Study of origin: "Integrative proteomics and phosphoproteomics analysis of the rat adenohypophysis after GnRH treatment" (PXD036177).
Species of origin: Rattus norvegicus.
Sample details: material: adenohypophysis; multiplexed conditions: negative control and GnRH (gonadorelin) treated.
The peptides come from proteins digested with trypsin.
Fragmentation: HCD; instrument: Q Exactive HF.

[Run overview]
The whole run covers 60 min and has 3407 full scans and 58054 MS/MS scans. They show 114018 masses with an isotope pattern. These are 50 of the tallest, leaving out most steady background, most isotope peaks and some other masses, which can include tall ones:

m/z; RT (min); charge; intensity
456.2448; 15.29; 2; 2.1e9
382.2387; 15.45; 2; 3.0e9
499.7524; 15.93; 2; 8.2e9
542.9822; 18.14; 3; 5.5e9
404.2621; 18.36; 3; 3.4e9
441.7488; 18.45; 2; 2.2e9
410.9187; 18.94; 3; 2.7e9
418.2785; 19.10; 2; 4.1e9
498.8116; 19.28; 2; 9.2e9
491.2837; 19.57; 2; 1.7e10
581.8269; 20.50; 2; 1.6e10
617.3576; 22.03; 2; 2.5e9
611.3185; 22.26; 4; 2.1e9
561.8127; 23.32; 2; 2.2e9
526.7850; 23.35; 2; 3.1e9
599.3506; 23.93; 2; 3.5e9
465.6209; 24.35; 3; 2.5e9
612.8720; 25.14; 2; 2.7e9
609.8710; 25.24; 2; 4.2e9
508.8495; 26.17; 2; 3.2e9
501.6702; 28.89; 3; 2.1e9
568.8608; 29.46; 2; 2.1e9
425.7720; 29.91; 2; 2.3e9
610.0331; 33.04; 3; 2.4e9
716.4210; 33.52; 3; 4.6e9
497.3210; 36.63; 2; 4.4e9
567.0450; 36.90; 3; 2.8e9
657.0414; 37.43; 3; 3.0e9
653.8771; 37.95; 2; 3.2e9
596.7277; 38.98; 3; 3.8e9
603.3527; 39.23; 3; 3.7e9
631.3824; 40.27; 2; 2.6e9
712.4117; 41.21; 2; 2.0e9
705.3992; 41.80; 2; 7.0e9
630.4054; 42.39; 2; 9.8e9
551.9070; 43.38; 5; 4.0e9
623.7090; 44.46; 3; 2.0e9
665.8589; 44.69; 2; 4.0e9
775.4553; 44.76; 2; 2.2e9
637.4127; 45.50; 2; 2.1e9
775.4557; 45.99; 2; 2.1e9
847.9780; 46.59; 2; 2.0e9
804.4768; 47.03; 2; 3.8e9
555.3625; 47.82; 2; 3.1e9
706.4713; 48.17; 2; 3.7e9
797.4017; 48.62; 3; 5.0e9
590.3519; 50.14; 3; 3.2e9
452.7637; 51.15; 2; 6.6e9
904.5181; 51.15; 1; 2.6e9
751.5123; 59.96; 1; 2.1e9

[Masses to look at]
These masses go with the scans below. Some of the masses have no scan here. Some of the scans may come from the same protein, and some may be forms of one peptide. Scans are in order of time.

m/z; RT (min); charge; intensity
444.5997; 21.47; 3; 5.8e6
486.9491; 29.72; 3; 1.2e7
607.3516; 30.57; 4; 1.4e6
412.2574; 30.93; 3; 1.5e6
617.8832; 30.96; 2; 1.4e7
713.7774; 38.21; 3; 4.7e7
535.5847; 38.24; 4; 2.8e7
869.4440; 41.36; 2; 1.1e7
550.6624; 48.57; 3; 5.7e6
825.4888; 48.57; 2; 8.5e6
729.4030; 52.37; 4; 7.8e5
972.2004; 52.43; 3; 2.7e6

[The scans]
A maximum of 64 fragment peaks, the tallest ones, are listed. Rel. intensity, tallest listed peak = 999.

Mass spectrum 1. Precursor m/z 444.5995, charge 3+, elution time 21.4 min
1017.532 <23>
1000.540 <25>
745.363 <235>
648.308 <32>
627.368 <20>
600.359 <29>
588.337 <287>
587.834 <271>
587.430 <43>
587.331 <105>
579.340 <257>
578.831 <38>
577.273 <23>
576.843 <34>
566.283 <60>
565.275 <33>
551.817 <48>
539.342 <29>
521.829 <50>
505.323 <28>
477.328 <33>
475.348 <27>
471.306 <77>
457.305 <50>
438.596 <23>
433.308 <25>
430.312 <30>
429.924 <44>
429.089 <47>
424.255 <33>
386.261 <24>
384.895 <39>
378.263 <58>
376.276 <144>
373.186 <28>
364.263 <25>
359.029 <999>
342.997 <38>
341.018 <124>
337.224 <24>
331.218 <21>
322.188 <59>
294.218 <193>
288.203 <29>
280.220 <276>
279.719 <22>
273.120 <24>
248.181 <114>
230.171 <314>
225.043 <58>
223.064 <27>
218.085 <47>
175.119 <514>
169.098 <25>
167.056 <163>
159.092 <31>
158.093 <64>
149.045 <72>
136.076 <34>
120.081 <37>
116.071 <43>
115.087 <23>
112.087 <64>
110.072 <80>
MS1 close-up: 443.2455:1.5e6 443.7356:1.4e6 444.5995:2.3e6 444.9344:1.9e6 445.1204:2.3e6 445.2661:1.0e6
Proposed sequence: (tmt)-K(tmt)PAWTDR
Conf.: near certain, 99%
Alternatives: none found
From: Phosphatidylinositol 4,5-bisphosphate 5-phosphatase A (Inpp5j, Q9JMC1)
Annotation:
1017.532 <23> "n/a"
1000.540 <25> "n/a"
745.363 <235> "y6"
648.308 <32> "y5"
627.368 <20> "n/a"
600.359 <29> "n/a"
588.337 <287> "n/a"
587.834 <271> "n/a"
587.430 <43> "b1"
587.331 <105> "n/a"
579.340 <257> "b6²⁺"
578.831 <38> "n/a"
577.273 <23> "y4"
576.843 <34> "n/a"
566.283 <60> "n/a"
565.275 <33> "n/a"
551.817 <48> "n/a"
539.342 <29> "n/a"
521.829 <50> "b5²⁺"
505.323 <28> "n/a"
477.328 <33> "n/a"
475.348 <27> "n/a"
471.306 <77> "b4²⁺"
457.305 <50> "n/a"
438.596 <23> "prec-H2O³⁺"
433.308 <25> "n/a"
430.312 <30> "n/a"
429.924 <44> "n/a"
429.089 <47> "n/a"
424.255 <33> "n/a"
386.261 <24> "n/a"
384.895 <39> "n/a"
378.263 <58> "b3²⁺"
376.276 <144> "n/a"
373.186 <28> "y6²⁺"
364.263 <25> "n/a"
359.029 <999> "n/a"
342.997 <38> "n/a"
341.018 <124> "n/a"
337.224 <24> "n/a"
331.218 <21> "n/a"
322.188 <59> "n/a"
294.218 <193> "b1²⁺"
288.203 <29> "n/a"
280.220 <276> "n/a"
279.719 <22> "n/a"
273.120 <24> "y2-NH3"
248.181 <114> "n/a"
230.171 <314> "cleaved tag"
225.043 <58> "n/a"
223.064 <27> "n/a"
218.085 <47> "n/a"
175.119 <514> "y1"
169.098 <25> "n/a"
167.056 <163> "n/a"
159.092 <31> "immonium W"
158.093 <64> "y1-NH3"
149.045 <72> "n/a"
136.076 <34> "n/a"
120.081 <37> "n/a"
116.071 <43> "n/a"
115.087 <23> "n/a"
112.087 <64> "immonium R-NH3"
110.072 <80> "n/a"

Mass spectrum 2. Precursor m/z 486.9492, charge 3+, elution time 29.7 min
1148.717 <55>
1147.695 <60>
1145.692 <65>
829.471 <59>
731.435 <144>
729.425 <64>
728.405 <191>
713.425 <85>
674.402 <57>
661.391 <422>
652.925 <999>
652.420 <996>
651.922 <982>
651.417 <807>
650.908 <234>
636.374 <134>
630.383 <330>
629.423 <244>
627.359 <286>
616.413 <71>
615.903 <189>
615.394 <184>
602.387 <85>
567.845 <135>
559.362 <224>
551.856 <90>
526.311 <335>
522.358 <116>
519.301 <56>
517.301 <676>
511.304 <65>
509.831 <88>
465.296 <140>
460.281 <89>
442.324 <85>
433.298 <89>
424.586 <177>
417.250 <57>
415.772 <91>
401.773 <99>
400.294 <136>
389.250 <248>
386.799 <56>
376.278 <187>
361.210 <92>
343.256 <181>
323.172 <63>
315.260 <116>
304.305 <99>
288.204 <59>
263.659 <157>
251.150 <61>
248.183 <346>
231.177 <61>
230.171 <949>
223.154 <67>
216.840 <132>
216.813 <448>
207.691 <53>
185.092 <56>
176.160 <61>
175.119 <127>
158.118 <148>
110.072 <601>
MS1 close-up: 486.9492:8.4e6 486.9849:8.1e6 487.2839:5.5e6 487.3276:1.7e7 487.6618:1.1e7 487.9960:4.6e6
Proposed sequence: (tmt)-MVGLTTTHTLR
Conf.: near certain, 99%
Alternatives: none found
From: RCG25289 (Epm2aip1, A6I3J2)
Annotation:
1148.717 <55> "n/a"
1147.695 <60> "n/a"
1145.692 <65> "n/a"
829.471 <59> "n/a"
731.435 <144> "b5"
729.425 <64> "n/a"
728.405 <191> "y6"
713.425 <85> "b5-H2O"
674.402 <57> "n/a"
661.391 <422> "n/a"
652.925 <999> "n/a"
652.420 <996> "n/a"
651.922 <982> "n/a"
651.417 <807> "n/a"
650.908 <234> "n/a"
636.374 <134> "n/a"
630.383 <330> "b4"
629.423 <244> "n/a"
627.359 <286> "y5"
616.413 <71> "n/a"
615.903 <189> "n/a"
615.394 <184> "n/a"
602.387 <85> "a4"
567.845 <135> "n/a"
559.362 <224> "n/a"
551.856 <90> "n/a"
526.311 <335> "y4"
522.358 <116> "n/a"
519.301 <56> "n/a"
517.301 <676> "b3"
511.304 <65> "n/a"
509.831 <88> "n/a"
465.296 <140> "n/a"
460.281 <89> "b2"
442.324 <85> "n/a"
433.298 <89> "n/a"
424.586 <177> "n/a"
417.250 <57> "n/a"
415.772 <91> "n/a"
401.773 <99> "n/a"
400.294 <136> "n/a"
389.250 <248> "y3"
386.799 <56> "n/a"
376.278 <187> "n/a"
361.210 <92> "b1"
343.256 <181> "n/a"
323.172 <63> "n/a"
315.260 <116> "n/a"
304.305 <99> "n/a"
288.204 <59> "y2"
263.659 <157> "y4²⁺"
251.150 <61> "n/a"
248.183 <346> "n/a"
231.177 <61> "n/a"
230.171 <949> "cleaved tag"
223.154 <67> "n/a"
216.840 <132> "n/a"
216.813 <448> "n/a"
207.691 <53> "n/a"
185.092 <56> "n/a"
176.160 <61> "n/a"
175.119 <127> "y1"
158.118 <148> "n/a"
110.072 <601> "immonium H"

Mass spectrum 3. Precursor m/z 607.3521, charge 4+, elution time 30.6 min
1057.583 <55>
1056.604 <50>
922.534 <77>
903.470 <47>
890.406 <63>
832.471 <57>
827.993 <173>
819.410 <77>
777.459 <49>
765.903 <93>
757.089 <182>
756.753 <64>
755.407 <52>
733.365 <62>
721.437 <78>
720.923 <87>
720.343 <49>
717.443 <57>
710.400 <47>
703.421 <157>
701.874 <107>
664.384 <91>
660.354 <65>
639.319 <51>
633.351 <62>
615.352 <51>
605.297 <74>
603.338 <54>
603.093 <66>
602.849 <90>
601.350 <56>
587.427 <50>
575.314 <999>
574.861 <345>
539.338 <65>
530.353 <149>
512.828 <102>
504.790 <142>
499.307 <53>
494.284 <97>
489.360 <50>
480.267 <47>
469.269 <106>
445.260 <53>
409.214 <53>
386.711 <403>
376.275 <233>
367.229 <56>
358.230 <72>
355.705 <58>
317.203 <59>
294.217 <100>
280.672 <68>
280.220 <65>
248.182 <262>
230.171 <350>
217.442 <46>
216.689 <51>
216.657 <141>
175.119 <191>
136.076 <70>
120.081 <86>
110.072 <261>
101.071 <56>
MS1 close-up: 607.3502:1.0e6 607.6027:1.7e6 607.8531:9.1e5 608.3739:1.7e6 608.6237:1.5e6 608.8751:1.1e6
Proposed sequence: (tmt)-SSRPDTLLSSEQPLRPGK(tmt)
Conf.: near certain, 99%
Alternatives: none found
From: Microtubule-associated protein 1A (Map1a, P34926)
Annotation:
1057.583 <55> "n/a"
1056.604 <50> "n/a"
922.534 <77> "n/a"
903.470 <47> "n/a"
890.406 <63> "n/a"
832.471 <57> "n/a"
827.993 <173> "y13²⁺"
819.410 <77> "n/a"
777.459 <49> "y12²⁺"
765.903 <93> "b12²⁺"
757.089 <182> "n/a"
756.753 <64> "n/a"
755.407 <52> "n/a"
733.365 <62> "n/a"
721.437 <78> "n/a"
720.923 <87> "y11²⁺"
720.343 <49> "n/a"
717.443 <57> "n/a"
710.400 <47> "n/a"
703.421 <157> "n/a"
701.874 <107> "b11²⁺"
664.384 <91> "y10²⁺"
660.354 <65> "n/a"
639.319 <51> "n/a"
633.351 <62> "n/a"
615.352 <51> "n/a"
605.297 <74> "n/a"
603.338 <54> "prec-NH3⁴⁺+i"
603.093 <66> "prec-NH3⁴⁺"
602.849 <90> "prec-H2O⁴⁺"
601.350 <56> "n/a"
587.427 <50> "n/a"
575.314 <999> "n/a"
574.861 <345> "n/a"
539.338 <65> "n/a"
530.353 <149> "y3"
512.828 <102> "y7²⁺"
504.790 <142> "n/a"
499.307 <53> "n/a"
494.284 <97> "n/a"
489.360 <50> "n/a"
480.267 <47> "n/a"
469.269 <106> "n/a"
445.260 <53> "n/a"
409.214 <53> "n/a"
386.711 <403> "b5²⁺"
376.275 <233> "y1"
367.229 <56> "n/a"
358.230 <72> "n/a"
355.705 <58> "n/a"
317.203 <59> "b1"
294.217 <100> "n/a"
280.672 <68> "b3²⁺"
280.220 <65> "n/a"
248.182 <262> "n/a"
230.171 <350> "cleaved tag"
217.442 <46> "n/a"
216.689 <51> "n/a"
216.657 <141> "n/a"
175.119 <191> "n/a"
136.076 <70> "n/a"
120.081 <86> "n/a"
110.072 <261> "n/a"
101.071 <56> "immonium Q"

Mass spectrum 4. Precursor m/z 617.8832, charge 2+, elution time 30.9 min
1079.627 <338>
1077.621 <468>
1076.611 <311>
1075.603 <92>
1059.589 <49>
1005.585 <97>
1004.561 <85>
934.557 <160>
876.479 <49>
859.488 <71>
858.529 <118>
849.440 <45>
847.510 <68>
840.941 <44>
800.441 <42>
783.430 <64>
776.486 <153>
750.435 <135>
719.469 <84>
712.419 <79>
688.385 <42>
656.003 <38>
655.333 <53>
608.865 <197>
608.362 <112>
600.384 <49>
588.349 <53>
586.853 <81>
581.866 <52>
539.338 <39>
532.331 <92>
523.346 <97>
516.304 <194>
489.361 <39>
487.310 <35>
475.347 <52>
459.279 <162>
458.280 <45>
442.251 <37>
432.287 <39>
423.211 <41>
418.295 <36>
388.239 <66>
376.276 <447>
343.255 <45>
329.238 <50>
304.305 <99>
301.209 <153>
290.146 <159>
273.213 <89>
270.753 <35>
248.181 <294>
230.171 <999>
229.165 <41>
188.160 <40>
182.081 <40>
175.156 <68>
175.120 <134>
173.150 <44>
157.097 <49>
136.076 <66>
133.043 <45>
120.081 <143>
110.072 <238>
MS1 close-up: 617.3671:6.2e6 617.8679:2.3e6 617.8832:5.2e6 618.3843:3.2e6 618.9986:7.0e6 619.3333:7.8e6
Proposed sequence: (tmt)-ASAGPVFK(tmt)
Conf.: near certain, 99%
Alternatives: none found
From: Cold shock domain-containing protein C2 (Csdc2, Q63430)
Annotation:
1079.627 <338> "n/a"
1077.621 <468> "n/a"
1076.611 <311> "n/a"
1075.603 <92> "n/a"
1059.589 <49> "n/a"
1005.585 <97> "n/a"
1004.561 <85> "n/a"
934.557 <160> "y7"
876.479 <49> "n/a"
859.488 <71> "b7"
858.529 <118> "n/a"
849.440 <45> "n/a"
847.510 <68> "n/a"
840.941 <44> "n/a"
800.441 <42> "n/a"
783.430 <64> "n/a"
776.486 <153> "y5"
750.435 <135> "n/a"
719.469 <84> "y4"
712.419 <79> "b6"
688.385 <42> "n/a"
656.003 <38> "n/a"
655.333 <53> "n/a"
608.865 <197> "n/a"
608.362 <112> "n/a"
600.384 <49> "n/a"
588.349 <53> "n/a"
586.853 <81> "n/a"
581.866 <52> "n/a"
539.338 <39> "n/a"
532.331 <92> "n/a"
523.346 <97> "y2"
516.304 <194> "b4"
489.361 <39> "n/a"
487.310 <35> "n/a"
475.347 <52> "n/a"
459.279 <162> "b3"
458.280 <45> "n/a"
442.251 <37> "n/a"
432.287 <39> "n/a"
423.211 <41> "n/a"
418.295 <36> "n/a"
388.239 <66> "b2"
376.276 <447> "y1"
343.255 <45> "n/a"
329.238 <50> "n/a"
304.305 <99> "n/a"
301.209 <153> "b1"
290.146 <159> "n/a"
273.213 <89> "a1"
270.753 <35> "n/a"
248.181 <294> "n/a"
230.171 <999> "cleaved tag"
229.165 <41> "n/a"
188.160 <40> "n/a"
182.081 <40> "n/a"
175.156 <68> "n/a"
175.120 <134> "n/a"
173.150 <44> "n/a"
157.097 <49> "n/a"
136.076 <66> "n/a"
133.043 <45> "n/a"
120.081 <143> "immonium F"
110.072 <238> "n/a"

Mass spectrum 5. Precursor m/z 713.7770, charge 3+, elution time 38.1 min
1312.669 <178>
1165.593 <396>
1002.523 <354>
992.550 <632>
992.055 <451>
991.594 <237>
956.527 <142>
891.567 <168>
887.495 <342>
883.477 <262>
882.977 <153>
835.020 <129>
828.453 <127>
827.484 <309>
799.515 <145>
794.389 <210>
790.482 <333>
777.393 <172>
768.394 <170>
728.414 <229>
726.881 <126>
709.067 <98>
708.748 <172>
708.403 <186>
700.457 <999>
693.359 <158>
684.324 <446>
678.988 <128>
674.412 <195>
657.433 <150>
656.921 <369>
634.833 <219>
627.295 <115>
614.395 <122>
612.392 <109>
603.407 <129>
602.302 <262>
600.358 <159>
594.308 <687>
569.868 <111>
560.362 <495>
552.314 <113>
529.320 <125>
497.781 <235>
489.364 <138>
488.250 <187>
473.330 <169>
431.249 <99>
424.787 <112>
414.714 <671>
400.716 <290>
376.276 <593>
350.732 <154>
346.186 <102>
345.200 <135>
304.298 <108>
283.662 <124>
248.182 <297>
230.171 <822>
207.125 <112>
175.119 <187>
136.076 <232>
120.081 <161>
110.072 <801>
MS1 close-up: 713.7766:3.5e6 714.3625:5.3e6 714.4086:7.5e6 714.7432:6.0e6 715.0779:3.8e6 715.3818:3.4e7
Proposed sequence: (tmt)-DLAAGAVPANLK(tmt)PSK(tmt)
Conf.: near certain, 99%
Alternatives: none found
From: Microtubule-associated protein 1A (Map1a, P34926)
Annotation:
1312.669 <178> "n/a"
1165.593 <396> "n/a"
1002.523 <354> "n/a"
992.550 <632> "n/a"
992.055 <451> "n/a"
991.594 <237> "n/a"
956.527 <142> "n/a"
891.567 <168> "n/a"
887.495 <342> "n/a"
883.477 <262> "n/a"
882.977 <153> "n/a"
835.020 <129> "n/a"
828.453 <127> "n/a"
827.484 <309> "b7"
799.515 <145> "n/a"
794.389 <210> "n/a"
790.482 <333> "b12²⁺"
777.393 <172> "n/a"
768.394 <170> "n/a"
728.414 <229> "b6"
726.881 <126> "n/a"
709.067 <98> "n/a"
708.748 <172> "n/a"
708.403 <186> "n/a"
700.457 <999> "n/a"
693.359 <158> "n/a"
684.324 <446> "n/a"
678.988 <128> "n/a"
674.412 <195> "n/a"
657.433 <150> "n/a"
656.921 <369> "y8²⁺"
634.833 <219> "n/a"
627.295 <115> "n/a"
614.395 <122> "n/a"
612.392 <109> "n/a"
603.407 <129> "n/a"
602.302 <262> "n/a"
600.358 <159> "b4"
594.308 <687> "n/a"
569.868 <111> "n/a"
560.362 <495> "y3"
552.314 <113> "n/a"
529.320 <125> "b3"
497.781 <235> "n/a"
489.364 <138> "n/a"
488.250 <187> "n/a"
473.330 <169> "n/a"
431.249 <99> "n/a"
424.787 <112> "n/a"
414.714 <671> "n/a"
400.716 <290> "n/a"
376.276 <593> "y1"
350.732 <154> "n/a"
346.186 <102> "n/a"
345.200 <135> "b1"
304.298 <108> "n/a"
283.662 <124> "n/a"
248.182 <297> "n/a"
230.171 <822> "cleaved tag"
207.125 <112> "n/a"
175.119 <187> "n/a"
136.076 <232> "n/a"
120.081 <161> "n/a"
110.072 <801> "n/a"
Probable co-eluting peptide: (tmt)-NSYPHFYDGSEIVVAGR, 3+, precursor 714.03. Ions: y1 175.119, b2 431.249, b3 594.308, y6 614.395, y9 887.495, y10 1002.523, y11 1165.593

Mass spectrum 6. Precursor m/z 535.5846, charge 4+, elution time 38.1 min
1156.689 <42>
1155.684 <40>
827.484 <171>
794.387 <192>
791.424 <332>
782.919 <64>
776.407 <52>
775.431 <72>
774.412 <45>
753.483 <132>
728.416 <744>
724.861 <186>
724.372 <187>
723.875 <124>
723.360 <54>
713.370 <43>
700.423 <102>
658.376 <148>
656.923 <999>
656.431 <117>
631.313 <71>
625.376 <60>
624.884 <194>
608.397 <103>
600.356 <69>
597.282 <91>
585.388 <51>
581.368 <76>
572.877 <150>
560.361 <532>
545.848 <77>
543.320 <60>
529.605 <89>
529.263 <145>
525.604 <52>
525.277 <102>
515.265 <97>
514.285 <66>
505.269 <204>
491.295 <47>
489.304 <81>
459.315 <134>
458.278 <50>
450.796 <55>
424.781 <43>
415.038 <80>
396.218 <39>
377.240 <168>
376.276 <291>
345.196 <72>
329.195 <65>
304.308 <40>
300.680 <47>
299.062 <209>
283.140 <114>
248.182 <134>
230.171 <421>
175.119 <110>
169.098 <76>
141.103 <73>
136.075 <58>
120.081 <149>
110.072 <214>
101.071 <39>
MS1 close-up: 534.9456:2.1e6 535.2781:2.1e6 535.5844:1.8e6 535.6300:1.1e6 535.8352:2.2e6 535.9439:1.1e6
The same neutral mass as scan 5, at another charge and at about the same time. Shared peaks include that scan's b1, b4, b6, b7, y1, y3 and y8²⁺.
Proposed sequence: (tmt)-DLAAGAVPANLK(tmt)PSK(tmt)
Conf.: near certain, 99%
Alternatives: none found
From: Microtubule-associated protein 1A (Map1a, P34926)
Annotation:
1156.689 <42> "n/a"
1155.684 <40> "n/a"
827.484 <171> "b7"
794.387 <192> "n/a"
791.424 <332> "n/a"
782.919 <64> "n/a"
776.407 <52> "n/a"
775.431 <72> "n/a"
774.412 <45> "n/a"
753.483 <132> "internal PANLK(tmt)"
728.416 <744> "b6"
724.861 <186> "n/a"
724.372 <187> "n/a"
723.875 <124> "n/a"
723.360 <54> "n/a"
713.370 <43> "n/a"
700.423 <102> "a6"
658.376 <148> "n/a"
656.923 <999> "y8²⁺"
656.431 <117> "internal ANLK(tmt)"
631.313 <71> "n/a"
625.376 <60> "n/a"
624.884 <194> "n/a"
608.397 <103> "y7²⁺"
600.356 <69> "b4"
597.282 <91> "n/a"
585.388 <51> "n/a"
581.368 <76> "n/a"
572.877 <150> "y6²⁺"
560.361 <532> "y3"
545.848 <77> "n/a"
543.320 <60> "n/a"
529.605 <89> "n/a"
529.263 <145> "n/a"
525.604 <52> "n/a"
525.277 <102> "n/a"
515.265 <97> "n/a"
514.285 <66> "n/a"
505.269 <204> "n/a"
491.295 <47> "n/a"
489.304 <81> "n/a"
459.315 <134> "y4²⁺"
458.278 <50> "b2"
450.796 <55> "y4-NH3²⁺"
424.781 <43> "n/a"
415.038 <80> "n/a"
396.218 <39> "n/a"
377.240 <168> "n/a"
376.276 <291> "y1"
345.196 <72> "b1"
329.195 <65> "n/a"
304.308 <40> "n/a"
300.680 <47> "n/a"
299.062 <209> "n/a"
283.140 <114> "internal PAN"
248.182 <134> "n/a"
230.171 <421> "cleaved tag"
175.119 <110> "n/a"
169.098 <76> "n/a"
141.103 <73> "n/a"
136.075 <58> "n/a"
120.081 <149> "n/a"
110.072 <214> "n/a"
101.071 <39> "n/a"

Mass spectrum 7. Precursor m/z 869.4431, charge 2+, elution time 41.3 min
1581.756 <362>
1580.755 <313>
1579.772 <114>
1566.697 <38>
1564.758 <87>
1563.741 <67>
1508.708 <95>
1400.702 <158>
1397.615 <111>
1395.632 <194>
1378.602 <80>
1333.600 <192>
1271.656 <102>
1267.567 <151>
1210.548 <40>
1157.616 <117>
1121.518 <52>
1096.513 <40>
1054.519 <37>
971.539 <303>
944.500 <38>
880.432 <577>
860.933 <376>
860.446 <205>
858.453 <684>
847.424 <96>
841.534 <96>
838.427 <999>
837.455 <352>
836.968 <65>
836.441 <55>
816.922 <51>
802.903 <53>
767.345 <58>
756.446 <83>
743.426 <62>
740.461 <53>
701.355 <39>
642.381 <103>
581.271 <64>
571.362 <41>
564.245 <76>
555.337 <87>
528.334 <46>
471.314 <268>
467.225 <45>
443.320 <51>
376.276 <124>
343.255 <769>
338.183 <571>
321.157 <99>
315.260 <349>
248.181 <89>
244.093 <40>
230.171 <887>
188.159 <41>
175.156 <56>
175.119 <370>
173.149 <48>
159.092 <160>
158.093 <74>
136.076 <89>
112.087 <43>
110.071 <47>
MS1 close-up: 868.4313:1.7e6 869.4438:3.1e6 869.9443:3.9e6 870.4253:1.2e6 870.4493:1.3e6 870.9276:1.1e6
Proposed sequence: (tmt)-LQGNTDLWNEYR
Conf.: near certain, 99%
Alternatives: none found
From: RCG25289 (Epm2aip1, A6I3J2)
Annotation:
1581.756 <362> "n/a"
1580.755 <313> "n/a"
1579.772 <114> "n/a"
1566.697 <38> "n/a"
1564.758 <87> "n/a"
1563.741 <67> "n/a"
1508.708 <95> "n/a"
1400.702 <158> "b10"
1397.615 <111> "n/a"
1395.632 <194> "y11"
1378.602 <80> "y11-NH3"
1333.600 <192> "n/a"
1271.656 <102> "b9"
1267.567 <151> "y10"
1210.548 <40> "y9"
1157.616 <117> "b8"
1121.518 <52> "n/a"
1096.513 <40> "y8"
1054.519 <37> "n/a"
971.539 <303> "b7"
944.500 <38> "n/a"
880.432 <577> "y6"
860.933 <376> "prec-NH3²⁺"
860.446 <205> "n/a"
858.453 <684> "b6"
847.424 <96> "n/a"
841.534 <96> "n/a"
838.427 <999> "n/a"
837.455 <352> "n/a"
836.968 <65> "n/a"
836.441 <55> "n/a"
816.922 <51> "n/a"
802.903 <53> "n/a"
767.345 <58> "y5"
756.446 <83> "n/a"
743.426 <62> "b5"
740.461 <53> "n/a"
701.355 <39> "n/a"
642.381 <103> "b4"
581.271 <64> "y4"
571.362 <41> "n/a"
564.245 <76> "y4-NH3"
555.337 <87> "n/a"
528.334 <46> "b3"
471.314 <268> "b2"
467.225 <45> "y3"
443.320 <51> "a2"
376.276 <124> "n/a"
343.255 <769> "b1"
338.183 <571> "y2"
321.157 <99> "y2-NH3"
315.260 <349> "a1"
248.181 <89> "n/a"
244.093 <40> "internal NE"
230.171 <887> "cleaved tag"
188.159 <41> "n/a"
175.156 <56> "n/a"
175.119 <370> "y1"
173.149 <48> "n/a"
159.092 <160> "immonium W"
158.093 <74> "y1-NH3"
136.076 <89> "immonium Y"
112.087 <43> "immonium R-NH3"
110.071 <47> "n/a"

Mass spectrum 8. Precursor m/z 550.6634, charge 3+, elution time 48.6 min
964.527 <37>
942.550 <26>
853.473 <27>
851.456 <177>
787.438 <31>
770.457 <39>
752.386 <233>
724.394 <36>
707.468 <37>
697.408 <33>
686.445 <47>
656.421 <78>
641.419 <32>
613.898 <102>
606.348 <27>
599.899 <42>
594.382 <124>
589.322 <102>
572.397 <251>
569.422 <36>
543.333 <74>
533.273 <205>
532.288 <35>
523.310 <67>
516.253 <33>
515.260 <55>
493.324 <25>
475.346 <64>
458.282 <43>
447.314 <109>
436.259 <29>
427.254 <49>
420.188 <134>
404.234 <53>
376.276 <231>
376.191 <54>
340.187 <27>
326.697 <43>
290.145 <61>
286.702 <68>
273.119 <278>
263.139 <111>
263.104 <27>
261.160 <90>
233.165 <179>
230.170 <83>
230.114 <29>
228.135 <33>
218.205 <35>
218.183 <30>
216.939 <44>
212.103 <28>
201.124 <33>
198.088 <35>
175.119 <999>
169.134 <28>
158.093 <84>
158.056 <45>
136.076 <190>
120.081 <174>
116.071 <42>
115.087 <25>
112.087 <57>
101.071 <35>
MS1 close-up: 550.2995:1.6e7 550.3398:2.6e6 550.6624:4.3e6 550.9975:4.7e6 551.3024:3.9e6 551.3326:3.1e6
Proposed sequence: (tmt)-LDMYVLNPVK(tmt)
Conf.: near certain, 99%
Alternatives: none found
From: Microtubule-associated protein 1A (Map1a, P34926)
Annotation:
964.527 <37> "n/a"
942.550 <26> "n/a"
853.473 <27> "n/a"
851.456 <177> "b5"
787.438 <31> "n/a"
770.457 <39> "n/a"
752.386 <233> "b4"
724.394 <36> "a4"
707.468 <37> "n/a"
697.408 <33> "n/a"
686.445 <47> "y4"
656.421 <78> "n/a"
641.419 <32> "n/a"
613.898 <102> "n/a"
606.348 <27> "n/a"
599.899 <42> "n/a"
594.382 <124> "n/a"
589.322 <102> "b3"
572.397 <251> "y3"
569.422 <36> "n/a"
543.333 <74> "n/a"
533.273 <205> "n/a"
532.288 <35> "n/a"
523.310 <67> "n/a"
516.253 <33> "n/a"
515.260 <55> "n/a"
493.324 <25> "n/a"
475.346 <64> "y2"
458.282 <43> "b2"
447.314 <109> "n/a"
436.259 <29> "n/a"
427.254 <49> "n/a"
420.188 <134> "n/a"
404.234 <53> "n/a"
376.276 <231> "y1"
376.191 <54> "n/a"
340.187 <27> "n/a"
326.697 <43> "n/a"
290.145 <61> "n/a"
286.702 <68> "y3²⁺"
273.119 <278> "n/a"
263.139 <111> "n/a"
263.104 <27> "n/a"
261.160 <90> "n/a"
233.165 <179> "n/a"
230.170 <83> "cleaved tag"
230.114 <29> "n/a"
228.135 <33> "n/a"
218.205 <35> "n/a"
218.183 <30> "n/a"
216.939 <44> "n/a"
212.103 <28> "n/a"
201.124 <33> "n/a"
198.088 <35> "n/a"
175.119 <999> "n/a"
169.134 <28> "n/a"
158.093 <84> "n/a"
158.056 <45> "n/a"
136.076 <190> "immonium Y"
120.081 <174> "n/a"
116.071 <42> "n/a"
115.087 <25> "n/a"
112.087 <57> "n/a"
101.071 <35> "n/a"

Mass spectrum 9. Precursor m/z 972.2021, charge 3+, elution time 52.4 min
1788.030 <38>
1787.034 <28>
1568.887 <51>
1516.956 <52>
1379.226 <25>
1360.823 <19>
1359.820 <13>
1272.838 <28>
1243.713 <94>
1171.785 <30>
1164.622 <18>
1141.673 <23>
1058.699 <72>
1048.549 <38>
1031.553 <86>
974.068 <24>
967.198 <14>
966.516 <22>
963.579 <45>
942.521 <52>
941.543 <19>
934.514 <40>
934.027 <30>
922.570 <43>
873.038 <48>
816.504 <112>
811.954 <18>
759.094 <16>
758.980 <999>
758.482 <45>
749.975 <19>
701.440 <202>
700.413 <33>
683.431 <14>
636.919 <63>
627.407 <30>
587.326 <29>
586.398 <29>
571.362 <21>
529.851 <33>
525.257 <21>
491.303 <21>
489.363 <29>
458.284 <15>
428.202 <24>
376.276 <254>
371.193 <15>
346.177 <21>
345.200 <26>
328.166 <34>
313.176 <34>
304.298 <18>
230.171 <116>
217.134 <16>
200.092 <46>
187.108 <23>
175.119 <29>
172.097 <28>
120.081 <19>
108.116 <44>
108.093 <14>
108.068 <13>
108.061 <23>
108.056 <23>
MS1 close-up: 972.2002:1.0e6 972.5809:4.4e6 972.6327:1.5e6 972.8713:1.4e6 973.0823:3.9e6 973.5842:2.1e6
Proposed sequence: (tmt)-DLELFSNPFSFK(tmt)PEYAPISVR
Conf.: very likely, 90%
Alternatives: none found
From: RCG25289 (Epm2aip1, A6I3J2)
Annotation:
1788.030 <38> "n/a"
1787.034 <28> "n/a"
1568.887 <51> "n/a"
1516.956 <52> "n/a"
1379.226 <25> "n/a"
1360.823 <19> "n/a"
1359.820 <13> "n/a"
1272.838 <28> "n/a"
1243.713 <94> "n/a"
1171.785 <30> "n/a"
1164.622 <18> "y18²⁺"
1141.673 <23> "n/a"
1058.699 <72> "n/a"
1048.549 <38> "b7"
1031.553 <86> "y9"
974.068 <24> "n/a"
967.198 <14> "n/a"
966.516 <22> "prec-NH3³⁺"
963.579 <45> "n/a"
942.521 <52> "b12²⁺"
941.543 <19> "n/a"
934.514 <40> "b6"
934.027 <30> "y14²⁺"
922.570 <43> "n/a"
873.038 <48> "n/a"
816.504 <112> "n/a"
811.954 <18> "y12²⁺"
759.094 <16> "n/a"
758.980 <999> "n/a"
758.482 <45> "n/a"
749.975 <19> "n/a"
701.440 <202> "n/a"
700.413 <33> "b4"
683.431 <14> "n/a"
636.919 <63> "n/a"
627.407 <30> "n/a"
587.326 <29> "b3"
586.398 <29> "n/a"
571.362 <21> "y5"
529.851 <33> "n/a"
525.257 <21> "n/a"
491.303 <21> "n/a"
489.363 <29> "n/a"
458.284 <15> "b2"
428.202 <24> "n/a"
376.276 <254> "n/a"
371.193 <15> "n/a"
346.177 <21> "n/a"
345.200 <26> "b1"
328.166 <34> "n/a"
313.176 <34> "n/a"
304.298 <18> "n/a"
230.171 <116> "cleaved tag"
217.134 <16> "n/a"
200.092 <46> "n/a"
187.108 <23> "n/a"
175.119 <29> "y1"
172.097 <28> "n/a"
120.081 <19> "immonium F"
108.116 <44> "n/a"
108.093 <14> "n/a"
108.068 <13> "n/a"
108.061 <23> "n/a"
108.056 <23> "n/a"

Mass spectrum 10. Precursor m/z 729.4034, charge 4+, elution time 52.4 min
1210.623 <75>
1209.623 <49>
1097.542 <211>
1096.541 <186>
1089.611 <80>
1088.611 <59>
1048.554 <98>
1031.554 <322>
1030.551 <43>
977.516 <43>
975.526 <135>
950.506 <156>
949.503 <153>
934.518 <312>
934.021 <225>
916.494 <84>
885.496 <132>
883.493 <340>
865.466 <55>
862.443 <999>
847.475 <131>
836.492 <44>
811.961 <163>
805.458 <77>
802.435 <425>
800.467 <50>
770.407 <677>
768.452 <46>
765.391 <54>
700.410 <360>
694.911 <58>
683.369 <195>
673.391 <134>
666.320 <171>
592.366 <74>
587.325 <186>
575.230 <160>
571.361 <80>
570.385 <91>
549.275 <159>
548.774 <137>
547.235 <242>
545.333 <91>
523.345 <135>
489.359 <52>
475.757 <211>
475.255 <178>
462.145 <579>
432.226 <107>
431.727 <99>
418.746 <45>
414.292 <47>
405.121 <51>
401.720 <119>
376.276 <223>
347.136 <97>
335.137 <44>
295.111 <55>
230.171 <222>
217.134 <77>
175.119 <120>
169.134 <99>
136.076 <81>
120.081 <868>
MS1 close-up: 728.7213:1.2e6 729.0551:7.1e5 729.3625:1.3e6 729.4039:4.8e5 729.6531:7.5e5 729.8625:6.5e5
The same neutral mass as scan 9, at another charge and at about the same time. Shared peaks include scan 9's b4, b6, b7, y1, y5, y9, y12²⁺ and y14²⁺.
Proposed sequence: (tmt)-DLELFSNPFSFK(tmt)PEYAPISVR
Conf.: near certain, 99%
Alternatives: none found
From: RCG25289 (Epm2aip1, A6I3J2)
Annotation:
1210.623 <75> "n/a"
1209.623 <49> "n/a"
1097.542 <211> "n/a"
1096.541 <186> "n/a"
1089.611 <80> "n/a"
1088.611 <59> "n/a"
1048.554 <98> "b7"
1031.554 <322> "y9"
1030.551 <43> "b7-H2O"
977.516 <43> "n/a"
975.526 <135> "n/a"
950.506 <156> "n/a"
949.503 <153> "n/a"
934.518 <312> "b6"
934.021 <225> "y14²⁺"
916.494 <84> "b6-H2O"
885.496 <132> "y13²⁺"
883.493 <340> "n/a"
865.466 <55> "n/a"
862.443 <999> "n/a"
847.475 <131> "b5"
836.492 <44> "internal PFSFK(tmt)"
811.961 <163> "y12²⁺"
805.458 <77> "y7"
802.435 <425> "n/a"
800.467 <50> "n/a"
770.407 <677> "n/a"
768.452 <46> "y11²⁺"
765.391 <54> "n/a"
700.410 <360> "b4"
694.911 <58> "y10²⁺"
683.369 <195> "n/a"
673.391 <134> "n/a"
666.320 <171> "n/a"
592.366 <74> "internal SFK(tmt)"
587.325 <186> "b3"
575.230 <160> "n/a"
571.361 <80> "y5"
570.385 <91> "n/a"
549.275 <159> "n/a"
548.774 <137> "n/a"
547.235 <242> "n/a"
545.333 <91> "n/a"
523.345 <135> "n/a"
489.359 <52> "n/a"
475.757 <211> "n/a"
475.255 <178> "n/a"
462.145 <579> "n/a"
432.226 <107> "n/a"
431.727 <99> "n/a"
418.746 <45> "n/a"
414.292 <47> "n/a"
405.121 <51> "n/a"
401.720 <119> "n/a"
376.276 <223> "n/a"
347.136 <97> "n/a"
335.137 <44> "n/a"
295.111 <55> "n/a"
230.171 <222> "cleaved tag"
217.134 <77> "n/a"
175.119 <120> "y1"
169.134 <99> "n/a"
136.076 <81> "immonium Y"
120.081 <868> "immonium F"
Probable co-eluting peptide: (tmt)-LAMQEFM(ox)ILPVGAESFR, 3+, precursor 728.72. Ions: b2 414.292, b3 545.333, y6 666.320, b4 673.391, y7 765.391, b5 802.435, y8 862.443, b6 949.503, y9 975.526, y10 1088.611, b7 1096.541, b8 1209.623

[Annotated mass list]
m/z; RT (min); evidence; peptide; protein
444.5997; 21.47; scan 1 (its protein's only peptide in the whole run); (tmt)-K(tmt)PAWTDR; Inpp5j (rests on one peptide)
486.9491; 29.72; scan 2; (tmt)-MVGLTTTHTLR; Epm2aip1
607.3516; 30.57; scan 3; (tmt)-SSRPDTLLSSEQPLRPGK(tmt); Map1a
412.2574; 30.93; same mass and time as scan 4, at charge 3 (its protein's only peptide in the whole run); (tmt)-ASAGPVFK(tmt); Csdc2 (rests on one peptide)
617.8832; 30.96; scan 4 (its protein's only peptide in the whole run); (tmt)-ASAGPVFK(tmt); Csdc2 (rests on one peptide)
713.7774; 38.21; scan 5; (tmt)-DLAAGAVPANLK(tmt)PSK(tmt); Map1a
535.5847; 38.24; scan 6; (tmt)-DLAAGAVPANLK(tmt)PSK(tmt); Map1a
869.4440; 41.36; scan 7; (tmt)-LQGNTDLWNEYR; Epm2aip1
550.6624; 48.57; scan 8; (tmt)-LDMYVLNPVK(tmt); Map1a
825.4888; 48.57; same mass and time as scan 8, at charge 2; (tmt)-LDMYVLNPVK(tmt); Map1a
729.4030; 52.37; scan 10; (tmt)-DLELFSNPFSFK(tmt)PEYAPISVR; Epm2aip1
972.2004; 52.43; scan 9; (tmt)-DLELFSNPFSFK(tmt)PEYAPISVR; Epm2aip1

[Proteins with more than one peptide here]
- Scans 2, 7, 9 and 10: 3 peptides of RCG25289 (Epm2aip1, A6I3J2). These scans cover residues 242-252, 485-505 and 511-522 of its 640 residues.
- Scans 3, 5, 6 and 8: 3 peptides of Microtubule-associated protein 1A (Map1a, P34926). These scans cover residues 198-207, 298-312 and 2375-2392 of its 2774 residues.